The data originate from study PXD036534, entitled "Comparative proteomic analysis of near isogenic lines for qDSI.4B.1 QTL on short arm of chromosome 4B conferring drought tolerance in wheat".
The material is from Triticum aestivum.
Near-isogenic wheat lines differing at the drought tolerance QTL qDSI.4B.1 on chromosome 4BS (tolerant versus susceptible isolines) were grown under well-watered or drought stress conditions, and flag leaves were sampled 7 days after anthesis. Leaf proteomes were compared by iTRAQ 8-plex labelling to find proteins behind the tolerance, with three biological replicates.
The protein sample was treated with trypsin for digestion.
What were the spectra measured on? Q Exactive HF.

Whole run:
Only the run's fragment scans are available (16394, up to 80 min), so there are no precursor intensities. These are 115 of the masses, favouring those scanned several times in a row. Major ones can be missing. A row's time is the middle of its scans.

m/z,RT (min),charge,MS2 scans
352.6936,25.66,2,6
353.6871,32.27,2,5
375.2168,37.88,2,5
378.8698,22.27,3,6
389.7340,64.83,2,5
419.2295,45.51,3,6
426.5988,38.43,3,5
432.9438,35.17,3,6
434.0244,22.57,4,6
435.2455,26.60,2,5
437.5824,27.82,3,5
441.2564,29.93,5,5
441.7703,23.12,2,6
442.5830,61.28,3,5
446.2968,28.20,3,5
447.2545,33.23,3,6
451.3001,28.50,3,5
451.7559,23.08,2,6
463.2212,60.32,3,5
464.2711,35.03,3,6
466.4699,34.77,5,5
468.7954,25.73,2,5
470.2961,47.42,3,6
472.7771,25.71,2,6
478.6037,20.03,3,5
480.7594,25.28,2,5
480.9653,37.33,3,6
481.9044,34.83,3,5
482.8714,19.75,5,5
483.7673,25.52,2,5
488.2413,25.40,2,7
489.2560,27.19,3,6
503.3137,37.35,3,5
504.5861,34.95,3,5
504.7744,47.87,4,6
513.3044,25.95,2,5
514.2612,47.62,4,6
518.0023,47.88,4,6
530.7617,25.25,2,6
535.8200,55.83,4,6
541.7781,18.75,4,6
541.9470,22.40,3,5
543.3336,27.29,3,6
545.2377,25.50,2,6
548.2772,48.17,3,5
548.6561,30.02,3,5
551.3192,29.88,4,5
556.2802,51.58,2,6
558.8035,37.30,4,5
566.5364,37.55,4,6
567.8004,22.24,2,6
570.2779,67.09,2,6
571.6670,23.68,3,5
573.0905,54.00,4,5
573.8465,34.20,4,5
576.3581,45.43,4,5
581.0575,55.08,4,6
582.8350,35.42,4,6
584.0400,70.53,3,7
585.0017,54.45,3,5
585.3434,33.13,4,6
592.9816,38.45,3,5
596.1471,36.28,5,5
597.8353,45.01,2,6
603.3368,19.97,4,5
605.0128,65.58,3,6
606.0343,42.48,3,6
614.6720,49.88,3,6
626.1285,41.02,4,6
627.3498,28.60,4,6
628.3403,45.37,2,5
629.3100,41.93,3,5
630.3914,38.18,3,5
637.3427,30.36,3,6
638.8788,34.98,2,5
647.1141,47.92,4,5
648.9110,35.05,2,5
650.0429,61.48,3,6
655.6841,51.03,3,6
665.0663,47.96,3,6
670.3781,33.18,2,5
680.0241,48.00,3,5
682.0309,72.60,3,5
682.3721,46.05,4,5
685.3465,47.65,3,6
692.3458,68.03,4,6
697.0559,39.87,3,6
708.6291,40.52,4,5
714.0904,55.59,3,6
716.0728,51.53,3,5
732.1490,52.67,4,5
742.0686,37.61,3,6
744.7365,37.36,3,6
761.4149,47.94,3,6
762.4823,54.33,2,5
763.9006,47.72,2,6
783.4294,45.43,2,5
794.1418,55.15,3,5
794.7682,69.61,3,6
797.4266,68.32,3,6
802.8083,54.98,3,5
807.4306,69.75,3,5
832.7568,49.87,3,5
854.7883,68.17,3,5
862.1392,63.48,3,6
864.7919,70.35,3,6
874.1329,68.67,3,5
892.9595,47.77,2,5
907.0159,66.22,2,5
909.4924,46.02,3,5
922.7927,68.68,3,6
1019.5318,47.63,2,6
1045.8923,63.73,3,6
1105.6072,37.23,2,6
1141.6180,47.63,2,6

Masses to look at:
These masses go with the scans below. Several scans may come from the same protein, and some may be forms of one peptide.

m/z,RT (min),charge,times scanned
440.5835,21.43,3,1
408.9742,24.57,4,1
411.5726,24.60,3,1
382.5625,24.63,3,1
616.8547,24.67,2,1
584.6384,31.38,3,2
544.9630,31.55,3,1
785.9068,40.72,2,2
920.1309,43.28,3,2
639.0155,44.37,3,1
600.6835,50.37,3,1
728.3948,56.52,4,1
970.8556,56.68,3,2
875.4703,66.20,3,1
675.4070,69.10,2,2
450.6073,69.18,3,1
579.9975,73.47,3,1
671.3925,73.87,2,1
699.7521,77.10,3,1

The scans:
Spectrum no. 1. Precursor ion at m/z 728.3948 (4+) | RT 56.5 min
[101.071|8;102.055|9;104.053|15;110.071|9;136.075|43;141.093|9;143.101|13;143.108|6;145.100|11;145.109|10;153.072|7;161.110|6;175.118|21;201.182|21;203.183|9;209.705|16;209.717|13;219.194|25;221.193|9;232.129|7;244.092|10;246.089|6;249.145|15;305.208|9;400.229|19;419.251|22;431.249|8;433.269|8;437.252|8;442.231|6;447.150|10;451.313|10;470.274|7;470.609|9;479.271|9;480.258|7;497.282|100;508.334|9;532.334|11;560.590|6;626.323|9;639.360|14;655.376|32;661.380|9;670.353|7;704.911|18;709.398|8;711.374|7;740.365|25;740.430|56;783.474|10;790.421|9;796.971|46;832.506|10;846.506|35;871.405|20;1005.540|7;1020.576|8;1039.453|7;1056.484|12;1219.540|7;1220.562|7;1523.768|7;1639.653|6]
ID: [iTRAQ8plex]-NIEESK[iTRAQ8plex]VALVYGQMNEPPGAR, probability 99%
What each peak is:
- 175.118: y1
- 400.229: y4
- 497.282: y5
- 249.145: y5^2
- 626.323: y6
- 740.365: y7
- 871.405: y8
- 1056.484: y10
- 1219.540: y11
- 419.251: b1
- 532.334: b2
- 661.380: b3
- 790.421: b4
- 655.376: b6^2
- 704.911: b7^2
- 740.430: b8^2
- 796.971: b9^2
- 846.506: b10^2
- 1020.576: b13^2
- 480.258: y5-NH3
- 1039.453: y10-NH3
- 244.092: int NE
- 246.089: int MN
- 101.071: Q immonium
- 102.055: E immonium
- 104.053: M immonium
- 136.075: Y immonium

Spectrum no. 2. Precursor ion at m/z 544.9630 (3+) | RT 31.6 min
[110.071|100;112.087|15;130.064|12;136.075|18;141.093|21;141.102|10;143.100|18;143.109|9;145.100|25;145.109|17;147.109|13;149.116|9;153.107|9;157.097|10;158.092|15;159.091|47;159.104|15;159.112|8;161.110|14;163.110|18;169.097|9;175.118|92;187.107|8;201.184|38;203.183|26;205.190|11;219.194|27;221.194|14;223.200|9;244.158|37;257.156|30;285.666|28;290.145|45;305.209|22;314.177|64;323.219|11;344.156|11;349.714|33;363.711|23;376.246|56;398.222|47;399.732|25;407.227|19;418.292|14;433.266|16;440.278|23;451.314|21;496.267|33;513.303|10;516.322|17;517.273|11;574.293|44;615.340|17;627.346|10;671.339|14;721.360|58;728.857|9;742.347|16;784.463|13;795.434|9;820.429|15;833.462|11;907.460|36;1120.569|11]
ID: [iTRAQ8plex]-AHGGVSVFGGVGER, probability 99%
What each peak is:
- 175.118: y1
- 517.273: y5
- 574.293: y6
- 721.360: y7
- 820.429: y8
- 907.460: y9
- 1120.569: y12
- 376.246: b1
- 513.303: b2
- 257.156: b2^2
- 285.666: b3^2
- 627.346: b4
- 314.177: b4^2
- 363.711: b5^2
- 407.227: b6^2
- 158.092: y1-NH3
- 344.156: y3-NH3
- 795.434: b6-H2O
- 398.222: b6-H2O^2
- 157.097: int GV
- 159.112: int VS-CO
- 169.097: int VS-H2O
- 187.107: int VS
- 110.071: H immonium
- 112.087: R-NH3 immonium
- 305.209: tag ion

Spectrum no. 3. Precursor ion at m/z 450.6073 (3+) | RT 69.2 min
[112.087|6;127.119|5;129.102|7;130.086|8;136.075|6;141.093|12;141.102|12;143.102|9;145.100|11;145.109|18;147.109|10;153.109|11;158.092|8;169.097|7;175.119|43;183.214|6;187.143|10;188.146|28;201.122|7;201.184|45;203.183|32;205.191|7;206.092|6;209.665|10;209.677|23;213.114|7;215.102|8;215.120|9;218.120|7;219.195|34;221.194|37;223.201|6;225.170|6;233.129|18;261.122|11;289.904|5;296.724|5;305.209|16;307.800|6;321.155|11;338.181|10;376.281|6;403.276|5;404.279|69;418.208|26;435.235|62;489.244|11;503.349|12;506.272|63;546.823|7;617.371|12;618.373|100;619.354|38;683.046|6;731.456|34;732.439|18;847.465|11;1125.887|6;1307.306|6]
ID: [iTRAQ8plex]-VVDLLAPYR, probability 99%
What each peak is:
- 175.119: y1
- 338.181: y2
- 435.235: y3
- 218.120: y3^2
- 506.272: y4
- 619.354: y5
- 732.439: y6
- 847.465: y7
- 404.279: b1
- 503.349: b2
- 618.373: b3
- 731.456: b4
- 158.092: y1-NH3
- 321.155: y2-NH3
- 418.208: y3-NH3
- 489.244: y4-NH3
- 141.102: int AP-CO
- 169.097: int AP
- 215.102: int VD
- 233.129: int PY-CO
- 261.122: int PY
- 112.087: R-NH3 immonium
- 136.075: Y immonium
- 305.209: tag ion

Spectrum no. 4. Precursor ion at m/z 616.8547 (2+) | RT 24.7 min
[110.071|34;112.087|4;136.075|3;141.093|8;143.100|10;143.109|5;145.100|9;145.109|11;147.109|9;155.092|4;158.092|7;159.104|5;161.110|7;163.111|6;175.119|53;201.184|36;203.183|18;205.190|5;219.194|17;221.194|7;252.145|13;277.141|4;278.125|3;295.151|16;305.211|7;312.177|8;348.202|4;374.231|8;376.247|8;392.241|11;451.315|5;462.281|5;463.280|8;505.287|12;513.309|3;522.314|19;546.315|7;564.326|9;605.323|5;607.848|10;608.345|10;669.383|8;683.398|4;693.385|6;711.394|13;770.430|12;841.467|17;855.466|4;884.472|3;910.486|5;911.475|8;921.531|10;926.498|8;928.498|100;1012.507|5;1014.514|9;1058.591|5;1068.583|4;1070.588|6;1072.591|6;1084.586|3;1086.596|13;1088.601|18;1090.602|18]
ID: [iTRAQ8plex]-SATFPIHR, probability 99%
What each peak is:
- 175.119: y1
- 312.177: y2
- 522.314: y4
- 669.383: y5
- 770.430: y6
- 841.467: y7
- 392.241: b1
- 463.280: b2
- 564.326: b3
- 711.394: b4
- 921.531: b6
- 1058.591: b7
- 158.092: y1-NH3
- 295.151: y2-NH3
- 505.287: y4-NH3
- 546.315: b3-H2O
- 693.385: b4-H2O
- 683.398: a4
- 607.848: p-H2O^2
- 608.345: p-NH3^2
- 348.202: int PIH
- 110.071: H immonium
- 112.087: R-NH3 immonium
- 305.211: tag ion

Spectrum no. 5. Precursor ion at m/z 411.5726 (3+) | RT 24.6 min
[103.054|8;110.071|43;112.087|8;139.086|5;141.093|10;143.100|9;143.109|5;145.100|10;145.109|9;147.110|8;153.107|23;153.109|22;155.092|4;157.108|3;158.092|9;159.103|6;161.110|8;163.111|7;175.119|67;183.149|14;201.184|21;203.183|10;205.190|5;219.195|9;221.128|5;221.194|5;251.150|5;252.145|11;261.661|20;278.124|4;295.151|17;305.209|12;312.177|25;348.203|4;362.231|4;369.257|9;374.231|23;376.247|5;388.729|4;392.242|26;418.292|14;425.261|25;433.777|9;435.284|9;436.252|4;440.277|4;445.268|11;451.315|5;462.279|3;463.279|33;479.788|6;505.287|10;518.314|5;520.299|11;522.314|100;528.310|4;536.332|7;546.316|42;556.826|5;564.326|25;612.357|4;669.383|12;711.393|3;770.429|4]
Same neutral mass as scan 4, at another charge and at about the same time. The peaks in common include that scan's b2, b3, b4, y1, y2, y4, y5 and y6.
ID: [iTRAQ8plex]-SATFPIHR, probability 99%
What each peak is:
- 175.119: y1
- 312.177: y2
- 425.261: y3
- 522.314: y4
- 261.661: y4^2
- 669.383: y5
- 770.429: y6
- 392.242: b1
- 463.279: b2
- 564.326: b3
- 711.393: b4
- 157.108: y1-H2O
- 158.092: y1-NH3
- 295.151: y2-NH3
- 505.287: y4-NH3
- 445.268: b2-H2O
- 546.316: b3-H2O
- 435.284: a2
- 536.332: a3
- 251.150: int IH
- 348.203: int PIH
- 110.071: H immonium
- 112.087: R-NH3 immonium

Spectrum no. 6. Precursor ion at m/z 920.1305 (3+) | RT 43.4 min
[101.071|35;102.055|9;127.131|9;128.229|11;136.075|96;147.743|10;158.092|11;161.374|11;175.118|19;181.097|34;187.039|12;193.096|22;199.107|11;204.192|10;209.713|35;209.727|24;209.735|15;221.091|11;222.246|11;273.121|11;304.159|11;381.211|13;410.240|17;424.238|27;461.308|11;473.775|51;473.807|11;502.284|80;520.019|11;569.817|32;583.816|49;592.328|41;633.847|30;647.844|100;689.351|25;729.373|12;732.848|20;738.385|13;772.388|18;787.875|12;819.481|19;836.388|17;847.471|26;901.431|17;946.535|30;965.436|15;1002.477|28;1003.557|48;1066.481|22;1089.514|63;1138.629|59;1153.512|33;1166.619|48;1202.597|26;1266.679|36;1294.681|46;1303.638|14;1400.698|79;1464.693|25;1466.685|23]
ID: [iTRAQ8plex]-RMPSAVGYQPTLSTEM[Oxidation]GSLQER, probability 99%
What each peak is:
- 175.118: y1
- 304.159: y2
- 689.351: y6
- 836.388: y7
- 965.436: y8
- 1066.481: y9
- 1153.512: y10
- 1464.693: y13
- 732.848: y13^2
- 461.308: b1
- 847.471: b5
- 424.238: b5^2
- 946.535: b6
- 473.775: b6^2
- 1003.557: b7
- 502.284: b7^2
- 1166.619: b8
- 583.816: b8^2
- 1294.681: b9
- 647.844: b9^2
- 158.092: y1-NH3
- 772.388: y7-CH4SO
- 901.431: y8-CH4SO
- 1002.477: y9-CH4SO
- 1089.514: y10-CH4SO
- 1202.597: y11-CH4SO
- 1303.638: y12-CH4SO
- 1400.698: y13-CH4SO
- 787.875: y14-H2O^2
- 738.385: b11-NH3^2
- 819.481: a5
- 1138.629: a8
- 1266.679: a9
- 181.097: int PT-H2O
- 193.096: int GY-CO
- 199.107: int PT
- 221.091: int GY
- 101.071: Q immonium
- 102.055: E immonium
- 136.075: Y immonium

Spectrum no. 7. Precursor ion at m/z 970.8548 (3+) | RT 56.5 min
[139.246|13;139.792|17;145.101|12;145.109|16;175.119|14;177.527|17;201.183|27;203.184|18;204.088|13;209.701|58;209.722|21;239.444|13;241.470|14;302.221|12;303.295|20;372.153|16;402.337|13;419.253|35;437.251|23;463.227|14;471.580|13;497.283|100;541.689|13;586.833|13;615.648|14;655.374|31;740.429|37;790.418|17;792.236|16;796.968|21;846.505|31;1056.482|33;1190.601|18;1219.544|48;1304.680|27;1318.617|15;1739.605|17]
The same neutral mass as scan 1, in a different charge state and at about the same time. Shared peaks include scan 1's b6^2, b8^2, b9^2, b10^2, y1, y5, y10 and y11.
ID: [iTRAQ8plex]-NIEESK[iTRAQ8plex]VALVYGQMNEPPGAR, probability 99%
What each peak is:
- 175.119: y1
- 497.283: y5
- 1056.482: y10
- 1219.544: y11
- 1318.617: y12
- 419.253: b1
- 790.418: b4
- 655.374: b6^2
- 740.429: b8^2
- 796.968: b9^2
- 846.505: b10^2
- 1304.680: b18^2

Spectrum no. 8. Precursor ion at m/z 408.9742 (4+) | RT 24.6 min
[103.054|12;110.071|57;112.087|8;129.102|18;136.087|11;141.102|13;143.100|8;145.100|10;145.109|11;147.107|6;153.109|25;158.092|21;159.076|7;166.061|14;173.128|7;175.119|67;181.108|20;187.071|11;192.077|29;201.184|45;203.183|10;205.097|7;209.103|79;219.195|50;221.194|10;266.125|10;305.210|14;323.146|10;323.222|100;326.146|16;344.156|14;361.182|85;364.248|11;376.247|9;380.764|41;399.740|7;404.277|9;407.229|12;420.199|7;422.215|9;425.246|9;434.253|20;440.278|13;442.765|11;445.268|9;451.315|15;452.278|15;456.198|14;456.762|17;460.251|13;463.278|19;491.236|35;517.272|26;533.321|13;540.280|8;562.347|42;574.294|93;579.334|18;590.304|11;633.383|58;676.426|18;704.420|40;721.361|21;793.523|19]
Same neutral mass as scan 2, at another charge, but 7 min earlier. Shared peaks include scan 2's b1, b6^2, y1, y5, y6 and y7.
ID: [iTRAQ8plex]-AHGGVSVFGGVGER, probability 99%
What each peak is:
- 175.119: y1
- 361.182: y3
- 460.251: y4
- 517.272: y5
- 574.294: y6
- 721.361: y7
- 376.247: b1
- 407.229: b6^2
- 456.762: b7^2
- 158.092: y1-NH3
- 344.156: y3-NH3
- 110.071: H immonium
- 112.087: R-NH3 immonium
- 305.210: tag ion

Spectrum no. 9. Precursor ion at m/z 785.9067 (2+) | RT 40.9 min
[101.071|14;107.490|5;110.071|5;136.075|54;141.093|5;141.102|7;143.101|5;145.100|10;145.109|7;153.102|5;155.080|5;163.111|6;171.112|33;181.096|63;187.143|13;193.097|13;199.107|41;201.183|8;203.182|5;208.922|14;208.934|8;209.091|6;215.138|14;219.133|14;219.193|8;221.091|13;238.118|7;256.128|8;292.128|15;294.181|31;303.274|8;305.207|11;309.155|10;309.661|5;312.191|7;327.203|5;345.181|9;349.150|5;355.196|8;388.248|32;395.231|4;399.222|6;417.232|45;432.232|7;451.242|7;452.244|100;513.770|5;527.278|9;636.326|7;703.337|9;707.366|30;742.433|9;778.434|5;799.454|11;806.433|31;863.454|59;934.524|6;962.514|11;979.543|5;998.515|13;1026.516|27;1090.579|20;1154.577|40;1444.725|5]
ID: [iTRAQ8plex]-M[Oxidation]PSAVGYQPTLS, probability 99%
What each peak is:
- 219.133: y2
- 417.232: y4
- 452.244: b1
- 636.326: b3
- 707.366: b4
- 806.433: b5
- 863.454: b6
- 1026.516: b7
- 1154.577: b8
- 399.222: y4-H2O
- 527.278: y5-H2O
- 742.433: b5-CH4SO
- 799.454: b6-CH4SO
- 962.514: b7-CH4SO
- 1090.579: b8-CH4SO
- 778.434: a5
- 171.112: int AV
- 181.096: int PT-H2O
- 187.143: int TL-CO
- 193.097: int GY-CO
- 199.107: int PT
- 215.138: int TL
- 221.091: int GY
- 238.118: int PSA-H2O
- 256.128: int PSA
- 292.128: int YQ
- 294.181: int PTL-H2O
- 312.191: int PTL
- 349.150: int GYQ
- 355.196: int PSAV
- 101.071: Q immonium
- 136.075: Y immonium

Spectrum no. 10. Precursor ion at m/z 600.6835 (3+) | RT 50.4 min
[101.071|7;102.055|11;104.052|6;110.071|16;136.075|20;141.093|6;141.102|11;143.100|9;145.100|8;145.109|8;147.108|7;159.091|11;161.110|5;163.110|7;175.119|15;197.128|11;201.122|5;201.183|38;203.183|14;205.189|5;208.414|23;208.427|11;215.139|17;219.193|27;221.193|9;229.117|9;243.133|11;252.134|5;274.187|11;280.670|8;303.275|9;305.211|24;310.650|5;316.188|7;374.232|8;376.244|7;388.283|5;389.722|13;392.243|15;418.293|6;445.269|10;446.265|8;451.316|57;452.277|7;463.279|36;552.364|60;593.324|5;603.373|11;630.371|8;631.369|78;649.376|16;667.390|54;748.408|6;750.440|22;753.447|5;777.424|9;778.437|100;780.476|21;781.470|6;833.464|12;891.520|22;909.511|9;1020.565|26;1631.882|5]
ID: [iTRAQ8plex]-SAPAFIELDTK[iTRAQ8plex], probability 99%
What each peak is:
- 451.316: y1
- 552.364: y2
- 667.390: y3
- 780.476: y4
- 909.511: y5
- 392.243: b1
- 463.279: b2
- 631.369: b4
- 778.437: b5
- 891.520: b6
- 1020.565: b7
- 649.376: y3-H2O
- 445.269: b2-H2O
- 603.373: a4
- 750.440: a5
- 201.122: int LD-CO
- 215.139: int IE-CO
- 229.117: int LD
- 243.133: int IE
- 102.055: E immonium
- 305.211: tag ion

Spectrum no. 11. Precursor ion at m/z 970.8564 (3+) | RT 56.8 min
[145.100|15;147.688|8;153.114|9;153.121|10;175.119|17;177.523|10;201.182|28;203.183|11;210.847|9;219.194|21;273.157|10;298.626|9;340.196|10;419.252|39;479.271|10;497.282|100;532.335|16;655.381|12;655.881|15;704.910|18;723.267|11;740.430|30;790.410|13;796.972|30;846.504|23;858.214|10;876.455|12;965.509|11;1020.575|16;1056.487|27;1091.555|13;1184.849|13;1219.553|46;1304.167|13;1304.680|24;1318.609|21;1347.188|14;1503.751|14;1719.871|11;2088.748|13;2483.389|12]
The same neutral mass as scan 1, in a different charge state and at about the same time. Recurring here: scan 1's b8^2, b9^2, b10^2, b13^2, y1, y5, y10 and y11.
ID: [iTRAQ8plex]-NIEESK[iTRAQ8plex]VALVYGQMNEPPGAR, probability 99%
What each peak is:
- 175.119: y1
- 497.282: y5
- 1056.487: y10
- 1219.553: y11
- 1318.609: y12
- 419.252: b1
- 532.335: b2
- 790.410: b4
- 655.381: b6^2
- 704.910: b7^2
- 740.430: b8^2
- 796.972: b9^2
- 846.504: b10^2
- 1020.575: b13^2
- 1304.680: b18^2
- 655.881: b6^2 M+1

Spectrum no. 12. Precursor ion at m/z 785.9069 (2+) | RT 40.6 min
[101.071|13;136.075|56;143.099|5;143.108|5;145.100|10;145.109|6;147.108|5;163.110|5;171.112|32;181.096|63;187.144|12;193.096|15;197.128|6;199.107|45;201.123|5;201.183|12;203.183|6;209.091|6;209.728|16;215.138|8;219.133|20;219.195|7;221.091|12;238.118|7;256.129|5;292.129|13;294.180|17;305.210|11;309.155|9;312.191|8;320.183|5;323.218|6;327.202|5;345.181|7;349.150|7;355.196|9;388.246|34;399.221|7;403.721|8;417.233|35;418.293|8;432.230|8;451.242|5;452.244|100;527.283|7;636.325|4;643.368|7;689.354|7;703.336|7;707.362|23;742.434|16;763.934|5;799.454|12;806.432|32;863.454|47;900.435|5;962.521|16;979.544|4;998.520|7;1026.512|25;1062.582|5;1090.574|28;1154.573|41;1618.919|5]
The same precursor as scan 9 and at about the same time. Shared peaks include that scan's b3, b4, b5, b6, b7, b8, y2 and y4.
ID: [iTRAQ8plex]-M[Oxidation]PSAVGYQPTLS, probability 99%
What each peak is:
- 219.133: y2
- 320.183: y3
- 417.233: y4
- 452.244: b1
- 636.325: b3
- 707.362: b4
- 806.432: b5
- 863.454: b6
- 1026.512: b7
- 1154.573: b8
- 201.123: y2-H2O
- 399.221: y4-H2O
- 527.283: y5-H2O
- 643.368: b4-CH4SO
- 689.354: b4-H2O
- 742.434: b5-CH4SO
- 799.454: b6-CH4SO
- 962.521: b7-CH4SO
- 1090.574: b8-CH4SO
- 998.520: a7
- 171.112: int AV
- 181.096: int PT-H2O
- 187.144: int TL-CO
- 193.096: int GY-CO
- 197.128: int TL-H2O
- 199.107: int PT
- 215.138: int TL
- 221.091: int GY
- 238.118: int PSA-H2O
- 256.129: int PSA
- 292.129: int YQ
- 294.180: int PTL-H2O
- 312.191: int PTL
- 349.150: int GYQ
- 355.196: int PSAV
- 101.071: Q immonium
- 136.075: Y immonium
- 305.210: tag ion

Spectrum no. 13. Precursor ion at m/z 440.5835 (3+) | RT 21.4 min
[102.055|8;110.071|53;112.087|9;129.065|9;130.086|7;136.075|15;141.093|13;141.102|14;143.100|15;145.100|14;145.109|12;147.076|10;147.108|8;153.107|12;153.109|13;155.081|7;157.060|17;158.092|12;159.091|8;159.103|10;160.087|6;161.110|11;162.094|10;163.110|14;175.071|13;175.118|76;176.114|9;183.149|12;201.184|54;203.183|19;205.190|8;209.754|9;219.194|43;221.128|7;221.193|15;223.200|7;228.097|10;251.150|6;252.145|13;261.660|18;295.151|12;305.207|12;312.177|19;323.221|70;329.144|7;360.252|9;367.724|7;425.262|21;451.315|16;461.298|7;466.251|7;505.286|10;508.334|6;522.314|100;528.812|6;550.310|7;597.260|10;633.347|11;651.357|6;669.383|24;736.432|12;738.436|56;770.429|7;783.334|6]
Relative to scan 5, the neutral mass is about 87.03 Da heavier. The peaks in common include that scan's y1, y2, y3, y4, y4^2, y5 and y6. Shifted by that mass: scan 5's b2 to 550.310 (b3 here), b3 to 651.357 (b4 here).
ID: [iTRAQ8plex]-SSATFPIHR, probability 99%
What each peak is:
- 175.118: y1
- 312.177: y2
- 425.262: y3
- 522.314: y4
- 261.660: y4^2
- 669.383: y5
- 770.429: y6
- 550.310: b3
- 651.357: b4
- 158.092: y1-NH3
- 295.151: y2-NH3
- 505.286: y4-NH3
- 633.347: b4-H2O
- 110.071: H immonium
- 112.087: R-NH3 immonium

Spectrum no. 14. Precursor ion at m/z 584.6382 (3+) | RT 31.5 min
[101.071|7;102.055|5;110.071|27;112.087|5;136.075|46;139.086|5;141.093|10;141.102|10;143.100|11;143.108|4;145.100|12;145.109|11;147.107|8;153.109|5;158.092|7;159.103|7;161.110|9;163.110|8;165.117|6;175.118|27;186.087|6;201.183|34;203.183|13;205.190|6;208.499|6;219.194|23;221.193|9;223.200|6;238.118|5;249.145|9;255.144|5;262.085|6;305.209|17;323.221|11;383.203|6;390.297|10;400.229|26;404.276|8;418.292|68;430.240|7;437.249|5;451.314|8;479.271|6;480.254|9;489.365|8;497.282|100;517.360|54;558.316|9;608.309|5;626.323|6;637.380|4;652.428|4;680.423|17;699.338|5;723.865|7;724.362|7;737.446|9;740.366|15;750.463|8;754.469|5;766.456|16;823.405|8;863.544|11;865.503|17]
Relative to scan 1, the neutral mass is about 1158.66 Da lighter. Recurring here: scan 1's y1, y4, y5, y5^2, y6 and y7.
ID: [iTRAQ8plex]-LVYGQM[Oxidation]NEPPGAR, probability 99%
What each peak is:
- 175.118: y1
- 400.229: y4
- 497.282: y5
- 249.145: y5^2
- 626.323: y6
- 740.366: y7
- 418.292: b1
- 517.360: b2
- 680.423: b3
- 737.446: b4
- 865.503: b5
- 158.092: y1-NH3
- 383.203: y4-NH3
- 480.254: y5-NH3
- 608.309: y6-H2O
- 823.405: y8-CH4SO
- 390.297: a1
- 489.365: a2
- 652.428: a3
- 186.087: int GQ
- 262.085: int M[Oxidation]N
- 101.071: Q immonium
- 102.055: E immonium
- 112.087: R-NH3 immonium
- 136.075: Y immonium
- 305.209: tag ion

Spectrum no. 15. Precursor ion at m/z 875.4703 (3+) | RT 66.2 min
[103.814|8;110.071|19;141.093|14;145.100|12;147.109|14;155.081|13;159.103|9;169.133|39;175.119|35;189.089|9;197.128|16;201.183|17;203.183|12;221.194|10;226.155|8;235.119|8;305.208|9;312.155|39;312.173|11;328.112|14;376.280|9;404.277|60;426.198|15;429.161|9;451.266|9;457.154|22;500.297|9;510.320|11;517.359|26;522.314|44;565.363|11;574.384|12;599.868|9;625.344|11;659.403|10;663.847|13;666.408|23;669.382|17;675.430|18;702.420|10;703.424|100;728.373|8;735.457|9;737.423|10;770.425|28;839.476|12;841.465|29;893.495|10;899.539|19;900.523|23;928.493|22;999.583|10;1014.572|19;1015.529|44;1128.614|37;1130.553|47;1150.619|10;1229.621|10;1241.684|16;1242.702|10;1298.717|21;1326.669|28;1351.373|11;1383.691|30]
Against scan 13, this peptide measures about 1304.66 Da heavier. Shared peaks include scan 13's y1, y2, y4, y5 and y6.
ID: [iTRAQ8plex]-VLGEPVDNLGPVDSSATFPIHR, probability 99%
What each peak is:
- 175.119: y1
- 312.173: y2
- 522.314: y4
- 669.382: y5
- 770.425: y6
- 841.465: y7
- 928.493: y8
- 1015.529: y9
- 1130.553: y10
- 1229.621: y11
- 1326.669: y12
- 663.847: y12^2
- 1383.691: y13
- 404.277: b1
- 517.359: b2
- 574.384: b3
- 703.424: b4
- 899.539: b6
- 1014.572: b7
- 1128.614: b8
- 1241.684: b9
- 1298.717: b10
- 376.280: a1
- 675.430: a4
- 155.081: int GP
- 169.133: int PV-CO
- 197.128: int PV
- 312.155: int PVD
- 426.198: int PVDN
- 110.071: H immonium
- 305.208: tag ion

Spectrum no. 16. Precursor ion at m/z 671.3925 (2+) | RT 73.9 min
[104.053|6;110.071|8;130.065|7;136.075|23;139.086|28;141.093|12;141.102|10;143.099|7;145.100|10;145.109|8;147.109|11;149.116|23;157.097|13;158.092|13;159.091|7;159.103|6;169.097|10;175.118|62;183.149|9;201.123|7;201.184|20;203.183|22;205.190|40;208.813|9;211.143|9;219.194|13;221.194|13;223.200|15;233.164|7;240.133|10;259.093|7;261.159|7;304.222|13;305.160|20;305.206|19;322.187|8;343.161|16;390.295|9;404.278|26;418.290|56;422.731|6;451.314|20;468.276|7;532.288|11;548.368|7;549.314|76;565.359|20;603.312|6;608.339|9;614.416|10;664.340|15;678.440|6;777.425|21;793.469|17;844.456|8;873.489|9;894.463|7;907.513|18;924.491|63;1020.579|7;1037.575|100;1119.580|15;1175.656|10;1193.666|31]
ID: [iTRAQ8plex]-LFIDNIFR, probability 99%
What each peak is:
- 175.118: y1
- 322.187: y2
- 549.314: y4
- 664.340: y5
- 777.425: y6
- 924.491: y7
- 418.290: b1
- 565.359: b2
- 678.440: b3
- 793.469: b4
- 907.513: b5
- 158.092: y1-NH3
- 305.160: y2-NH3
- 532.288: y4-NH3
- 390.295: a1
- 343.161: int IDN

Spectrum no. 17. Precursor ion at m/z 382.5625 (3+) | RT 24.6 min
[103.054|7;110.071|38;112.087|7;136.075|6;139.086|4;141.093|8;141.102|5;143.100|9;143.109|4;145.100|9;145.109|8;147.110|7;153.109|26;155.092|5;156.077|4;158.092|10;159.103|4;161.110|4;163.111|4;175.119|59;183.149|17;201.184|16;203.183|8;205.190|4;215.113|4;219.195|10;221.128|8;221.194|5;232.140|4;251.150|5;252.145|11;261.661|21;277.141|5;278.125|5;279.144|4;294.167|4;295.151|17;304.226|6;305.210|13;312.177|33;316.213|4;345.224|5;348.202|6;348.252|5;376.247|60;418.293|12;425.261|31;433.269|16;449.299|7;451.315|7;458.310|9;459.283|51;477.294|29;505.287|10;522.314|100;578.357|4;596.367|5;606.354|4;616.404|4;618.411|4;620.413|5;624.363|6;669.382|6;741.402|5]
Relative to scan 4, the neutral mass is about 87.03 Da lighter. The peaks in common include that scan's y1, y2, y4 and y5. Shifted by that mass: scan 4's b2 to 376.247 (b1 here), b3 to 477.294 (b2 here), b4 to 624.363 (b3 here).
ID: [iTRAQ8plex]-ATFPIHR, probability 99%
What each peak is:
- 175.119: y1
- 312.177: y2
- 425.261: y3
- 522.314: y4
- 261.661: y4^2
- 669.382: y5
- 376.247: b1
- 477.294: b2
- 624.363: b3
- 158.092: y1-NH3
- 294.167: y2-H2O
- 295.151: y2-NH3
- 505.287: y4-NH3
- 459.283: b2-H2O
- 606.354: b3-H2O
- 348.252: a1
- 449.299: a2
- 596.367: a3
- 251.150: int IH
- 348.202: int PIH
- 110.071: H immonium
- 112.087: R-NH3 immonium
- 305.210: tag ion

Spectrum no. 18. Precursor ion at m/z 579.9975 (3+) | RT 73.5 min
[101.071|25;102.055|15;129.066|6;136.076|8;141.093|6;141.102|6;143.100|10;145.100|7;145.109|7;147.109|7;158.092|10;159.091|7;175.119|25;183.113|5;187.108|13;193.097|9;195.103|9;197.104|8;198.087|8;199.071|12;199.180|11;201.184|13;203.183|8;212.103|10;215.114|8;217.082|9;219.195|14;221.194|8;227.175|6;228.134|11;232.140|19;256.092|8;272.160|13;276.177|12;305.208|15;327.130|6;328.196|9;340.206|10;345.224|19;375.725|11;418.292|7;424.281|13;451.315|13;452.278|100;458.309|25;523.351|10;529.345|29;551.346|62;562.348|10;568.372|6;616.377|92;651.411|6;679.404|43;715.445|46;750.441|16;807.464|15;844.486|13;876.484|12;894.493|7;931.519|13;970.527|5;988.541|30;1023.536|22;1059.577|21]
ID: [iTRAQ8plex]-FVQAGSEVSALLGR, probability 99%
What each peak is:
- 175.119: y1
- 232.140: y2
- 345.224: y3
- 458.309: y4
- 529.345: y5
- 616.377: y6
- 715.445: y7
- 844.486: y8
- 931.519: y9
- 988.541: y10
- 1059.577: y11
- 452.278: b1
- 551.346: b2
- 679.404: b3
- 750.441: b4
- 807.464: b5
- 894.493: b6
- 1023.536: b7
- 158.092: y1-NH3
- 215.114: y2-NH3
- 328.196: y3-NH3
- 970.527: y10-H2O
- 876.484: b6-H2O
- 424.281: a1
- 523.351: a2
- 651.411: a3
- 129.066: int AG
- 187.108: int VS
- 199.071: int SE-H2O
- 199.180: int LL-CO
- 217.082: int SE
- 227.175: int LL
- 228.134: int VQ
- 272.160: int SAL
- 101.071: Q immonium
- 102.055: E immonium

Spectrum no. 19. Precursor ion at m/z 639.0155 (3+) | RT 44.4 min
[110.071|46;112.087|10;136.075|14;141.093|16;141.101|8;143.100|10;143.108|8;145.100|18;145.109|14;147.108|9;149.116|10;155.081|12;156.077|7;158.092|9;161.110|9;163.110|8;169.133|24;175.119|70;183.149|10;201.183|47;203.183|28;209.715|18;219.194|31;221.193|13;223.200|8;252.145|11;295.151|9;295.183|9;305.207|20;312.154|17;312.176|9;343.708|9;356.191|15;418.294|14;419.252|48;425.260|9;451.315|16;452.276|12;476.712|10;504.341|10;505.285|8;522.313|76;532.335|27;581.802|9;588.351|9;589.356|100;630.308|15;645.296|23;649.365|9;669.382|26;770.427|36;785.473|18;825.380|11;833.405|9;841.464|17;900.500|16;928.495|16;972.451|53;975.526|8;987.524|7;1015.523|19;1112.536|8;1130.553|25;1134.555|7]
Relative to scan 13, this peptide measures about 595.30 Da heavier. Shared peaks include scan 13's y1, y2, y3, y4, y5 and y6.
ID: [iTRAQ8plex]-NLGPVDSSATFPIHR, probability 99%
What each peak is:
- 175.119: y1
- 312.176: y2
- 425.260: y3
- 522.313: y4
- 669.382: y5
- 770.427: y6
- 841.464: y7
- 928.495: y8
- 1015.523: y9
- 1130.553: y10
- 419.252: b1
- 532.335: b2
- 589.356: b3
- 785.473: b5
- 900.500: b6
- 987.524: b7
- 158.092: y1-NH3
- 295.151: y2-NH3
- 505.285: y4-NH3
- 1112.536: y10-H2O
- 504.341: a2
- 155.081: int GP
- 312.154: int PVD
- 110.071: H immonium
- 112.087: R-NH3 immonium

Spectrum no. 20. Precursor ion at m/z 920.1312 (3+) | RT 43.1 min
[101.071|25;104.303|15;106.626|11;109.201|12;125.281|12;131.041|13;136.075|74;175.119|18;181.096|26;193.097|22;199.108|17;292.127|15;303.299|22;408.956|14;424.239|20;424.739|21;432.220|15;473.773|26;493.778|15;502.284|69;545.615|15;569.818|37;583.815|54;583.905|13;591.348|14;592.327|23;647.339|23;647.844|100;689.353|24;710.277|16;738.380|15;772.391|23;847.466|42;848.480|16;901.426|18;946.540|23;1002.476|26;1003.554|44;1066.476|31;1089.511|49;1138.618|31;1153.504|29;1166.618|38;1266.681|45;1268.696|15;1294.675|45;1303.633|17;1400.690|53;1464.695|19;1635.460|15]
Same precursor as scan 6 and at about the same time. Recurring here: scan 6's b8^2, b9, b9^2, y1, y6, y9, y10 and y13.
ID: [iTRAQ8plex]-RMPSAVGYQPTLSTEM[Oxidation]GSLQER, probability 90%
What each peak is:
- 175.119: y1
- 432.220: y3
- 689.353: y6
- 1066.476: y9
- 1153.504: y10
- 1464.695: y13
- 847.466: b5
- 424.239: b5^2
- 946.540: b6
- 473.773: b6^2
- 1003.554: b7
- 502.284: b7^2
- 1166.618: b8
- 583.815: b8^2
- 1294.675: b9
- 647.844: b9^2
- 772.391: y7-CH4SO
- 901.426: y8-CH4SO
- 1002.476: y9-CH4SO
- 1089.511: y10-CH4SO
- 1303.633: y12-CH4SO
- 1400.690: y13-CH4SO
- 493.778: b7-NH3^2
- 738.380: b11-NH3^2
- 1266.681: a9
- 181.096: int PT-H2O
- 199.108: int PT
- 292.127: int YQ
- 101.071: Q immonium
- 136.075: Y immonium
- 424.739: b5^2 M+1

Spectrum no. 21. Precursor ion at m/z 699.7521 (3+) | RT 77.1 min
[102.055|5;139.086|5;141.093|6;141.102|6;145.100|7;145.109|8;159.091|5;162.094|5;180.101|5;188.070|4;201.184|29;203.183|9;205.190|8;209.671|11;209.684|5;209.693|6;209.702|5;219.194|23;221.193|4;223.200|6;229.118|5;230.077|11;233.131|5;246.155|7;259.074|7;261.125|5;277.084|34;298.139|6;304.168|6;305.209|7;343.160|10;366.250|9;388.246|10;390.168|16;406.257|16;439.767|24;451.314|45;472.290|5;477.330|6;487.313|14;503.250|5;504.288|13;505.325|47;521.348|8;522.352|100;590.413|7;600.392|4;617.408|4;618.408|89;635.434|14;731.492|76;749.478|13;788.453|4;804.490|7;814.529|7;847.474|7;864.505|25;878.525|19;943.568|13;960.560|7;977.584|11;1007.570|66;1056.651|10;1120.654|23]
ID: [iTRAQ8plex]-TVLIM[Oxidation]ELINDIAK[iTRAQ8plex], probability 99%
What each peak is:
- 451.314: y1
- 522.352: y2
- 635.434: y3
- 864.505: y5
- 977.584: y6
- 406.257: b1
- 505.325: b2
- 618.408: b3
- 731.492: b4
- 878.525: b5
- 1007.570: b6
- 1120.654: b7
- 847.474: y5-NH3
- 960.560: y6-NH3
- 788.453: y11-NH3^2
- 487.313: b2-H2O
- 600.392: b3-H2O
- 814.529: b5-CH4SO
- 943.568: b6-CH4SO
- 1056.651: b7-CH4SO
- 477.330: a2
- 590.413: a3
- 229.118: int DI
- 230.077: int ND
- 233.131: int IM[Oxidation]-CO
- 259.074: int M[Oxidation]E-H2O
- 261.125: int IM[Oxidation]
- 277.084: int M[Oxidation]E
- 343.160: int IND
- 390.168: int IM[Oxidation]E
- 503.250: int LIM[Oxidation]E
- 102.055: E immonium
- 305.209: tag ion

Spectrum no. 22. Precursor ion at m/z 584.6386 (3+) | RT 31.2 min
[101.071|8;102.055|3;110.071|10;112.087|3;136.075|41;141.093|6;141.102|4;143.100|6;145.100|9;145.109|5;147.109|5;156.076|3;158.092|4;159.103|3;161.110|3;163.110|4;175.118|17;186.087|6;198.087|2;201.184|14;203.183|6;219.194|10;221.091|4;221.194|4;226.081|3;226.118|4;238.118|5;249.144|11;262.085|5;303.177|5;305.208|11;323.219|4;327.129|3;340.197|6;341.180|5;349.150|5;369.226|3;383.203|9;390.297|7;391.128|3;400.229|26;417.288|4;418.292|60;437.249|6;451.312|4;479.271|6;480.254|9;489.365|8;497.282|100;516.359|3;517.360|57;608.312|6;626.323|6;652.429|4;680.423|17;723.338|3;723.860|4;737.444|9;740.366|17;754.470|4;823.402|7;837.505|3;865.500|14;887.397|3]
The same precursor as scan 14 and at about the same time. Recurring here: scan 14's b4, b5, y1, y4, y5, y5^2, y6 and y7.
ID: [iTRAQ8plex]-LVYGQM[Oxidation]NEPPGAR, probability 99%
What each peak is:
- 175.118: y1
- 303.177: y3
- 400.229: y4
- 497.282: y5
- 249.144: y5^2
- 626.323: y6
- 740.366: y7
- 887.397: y8
- 418.292: b1
- 517.360: b2
- 680.423: b3
- 737.444: b4
- 865.500: b5
- 158.092: y1-NH3
- 383.203: y4-NH3
- 480.254: y5-NH3
- 608.312: y6-H2O
- 723.338: y7-NH3
- 823.402: y8-CH4SO
- 390.297: a1
- 489.365: a2
- 652.429: a3
- 837.505: a5
- 186.087: int GQ
- 221.091: int YG
- 226.118: int PGA
- 262.085: int M[Oxidation]N
- 349.150: int YGQ
- 391.128: int M[Oxidation]NE
- 101.071: Q immonium
- 102.055: E immonium
- 112.087: R-NH3 immonium
- 136.075: Y immonium

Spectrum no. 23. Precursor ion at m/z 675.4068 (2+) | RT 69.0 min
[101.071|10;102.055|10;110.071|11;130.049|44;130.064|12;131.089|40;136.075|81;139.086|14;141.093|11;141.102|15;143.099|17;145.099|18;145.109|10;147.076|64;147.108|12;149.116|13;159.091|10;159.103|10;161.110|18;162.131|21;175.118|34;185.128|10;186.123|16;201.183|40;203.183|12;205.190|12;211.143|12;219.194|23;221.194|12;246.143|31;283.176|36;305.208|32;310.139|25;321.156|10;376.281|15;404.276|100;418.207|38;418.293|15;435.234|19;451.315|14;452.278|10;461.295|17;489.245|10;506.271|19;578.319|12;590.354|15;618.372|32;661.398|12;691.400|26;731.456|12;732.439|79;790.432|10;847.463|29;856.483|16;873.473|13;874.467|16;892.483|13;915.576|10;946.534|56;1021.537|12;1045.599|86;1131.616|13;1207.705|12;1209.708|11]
The same neutral mass as scan 3, in a different charge state and at about the same time. Shared peaks include scan 3's b1, b3, b4, y1, y3, y4, y6 and y7.
ID: [iTRAQ8plex]-VVDLLAPYR, probability 99%
What each peak is:
- 175.118: y1
- 435.234: y3
- 506.271: y4
- 732.439: y6
- 847.463: y7
- 946.534: y8
- 404.276: b1
- 618.372: b3
- 731.456: b4
- 915.576: b6
- 321.156: y2-NH3
- 418.207: y3-NH3
- 489.245: y4-NH3
- 376.281: a1
- 136.075: Y immonium

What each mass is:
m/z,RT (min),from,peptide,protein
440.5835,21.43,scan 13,[iTRAQ8plex]-SSATFPIHR,atpB
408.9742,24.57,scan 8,[iTRAQ8plex]-AHGGVSVFGGVGER,atpB
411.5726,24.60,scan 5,[iTRAQ8plex]-SATFPIHR,atpB
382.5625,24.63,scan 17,[iTRAQ8plex]-ATFPIHR,atpB
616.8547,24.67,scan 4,[iTRAQ8plex]-SATFPIHR,atpB
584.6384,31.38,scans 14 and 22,[iTRAQ8plex]-LVYGQM[Oxidation]NEPPGAR,atpB
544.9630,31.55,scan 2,[iTRAQ8plex]-AHGGVSVFGGVGER,atpB
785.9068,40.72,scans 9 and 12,[iTRAQ8plex]-M[Oxidation]PSAVGYQPTLS,atpB
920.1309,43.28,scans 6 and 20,[iTRAQ8plex]-RMPSAVGYQPTLSTEM[Oxidation]GSLQER,atpB
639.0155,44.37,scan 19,[iTRAQ8plex]-NLGPVDSSATFPIHR,atpB
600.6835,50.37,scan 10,[iTRAQ8plex]-SAPAFIELDTK[iTRAQ8plex],atpB
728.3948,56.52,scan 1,[iTRAQ8plex]-NIEESK[iTRAQ8plex]VALVYGQMNEPPGAR,atpB
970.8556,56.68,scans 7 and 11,[iTRAQ8plex]-NIEESK[iTRAQ8plex]VALVYGQMNEPPGAR,atpB
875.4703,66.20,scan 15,[iTRAQ8plex]-VLGEPVDNLGPVDSSATFPIHR,atpB
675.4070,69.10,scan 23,[iTRAQ8plex]-VVDLLAPYR,atpB
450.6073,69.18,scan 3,[iTRAQ8plex]-VVDLLAPYR,atpB
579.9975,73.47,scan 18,[iTRAQ8plex]-FVQAGSEVSALLGR,atpB
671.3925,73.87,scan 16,[iTRAQ8plex]-LFIDNIFR,atpB
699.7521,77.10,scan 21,[iTRAQ8plex]-TVLIM[Oxidation]ELINDIAK[iTRAQ8plex],atpB (or a close relative)

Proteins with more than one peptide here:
- Scans 1, 2, 3, 4, 5, 6, 7, 8, 9, 10, 11, 12, 13, 14, 15, 16, 17, 18, 19, 20, 21, 22 and 23: 15 peptides of ATP synthase subunit beta, chloroplastic (atpB, P20858). These scans cover residues 113-145, 155-163, 179-205, 226-246 and 270-312 of its 498 residues. 1 of the peptides could also come from a close relative.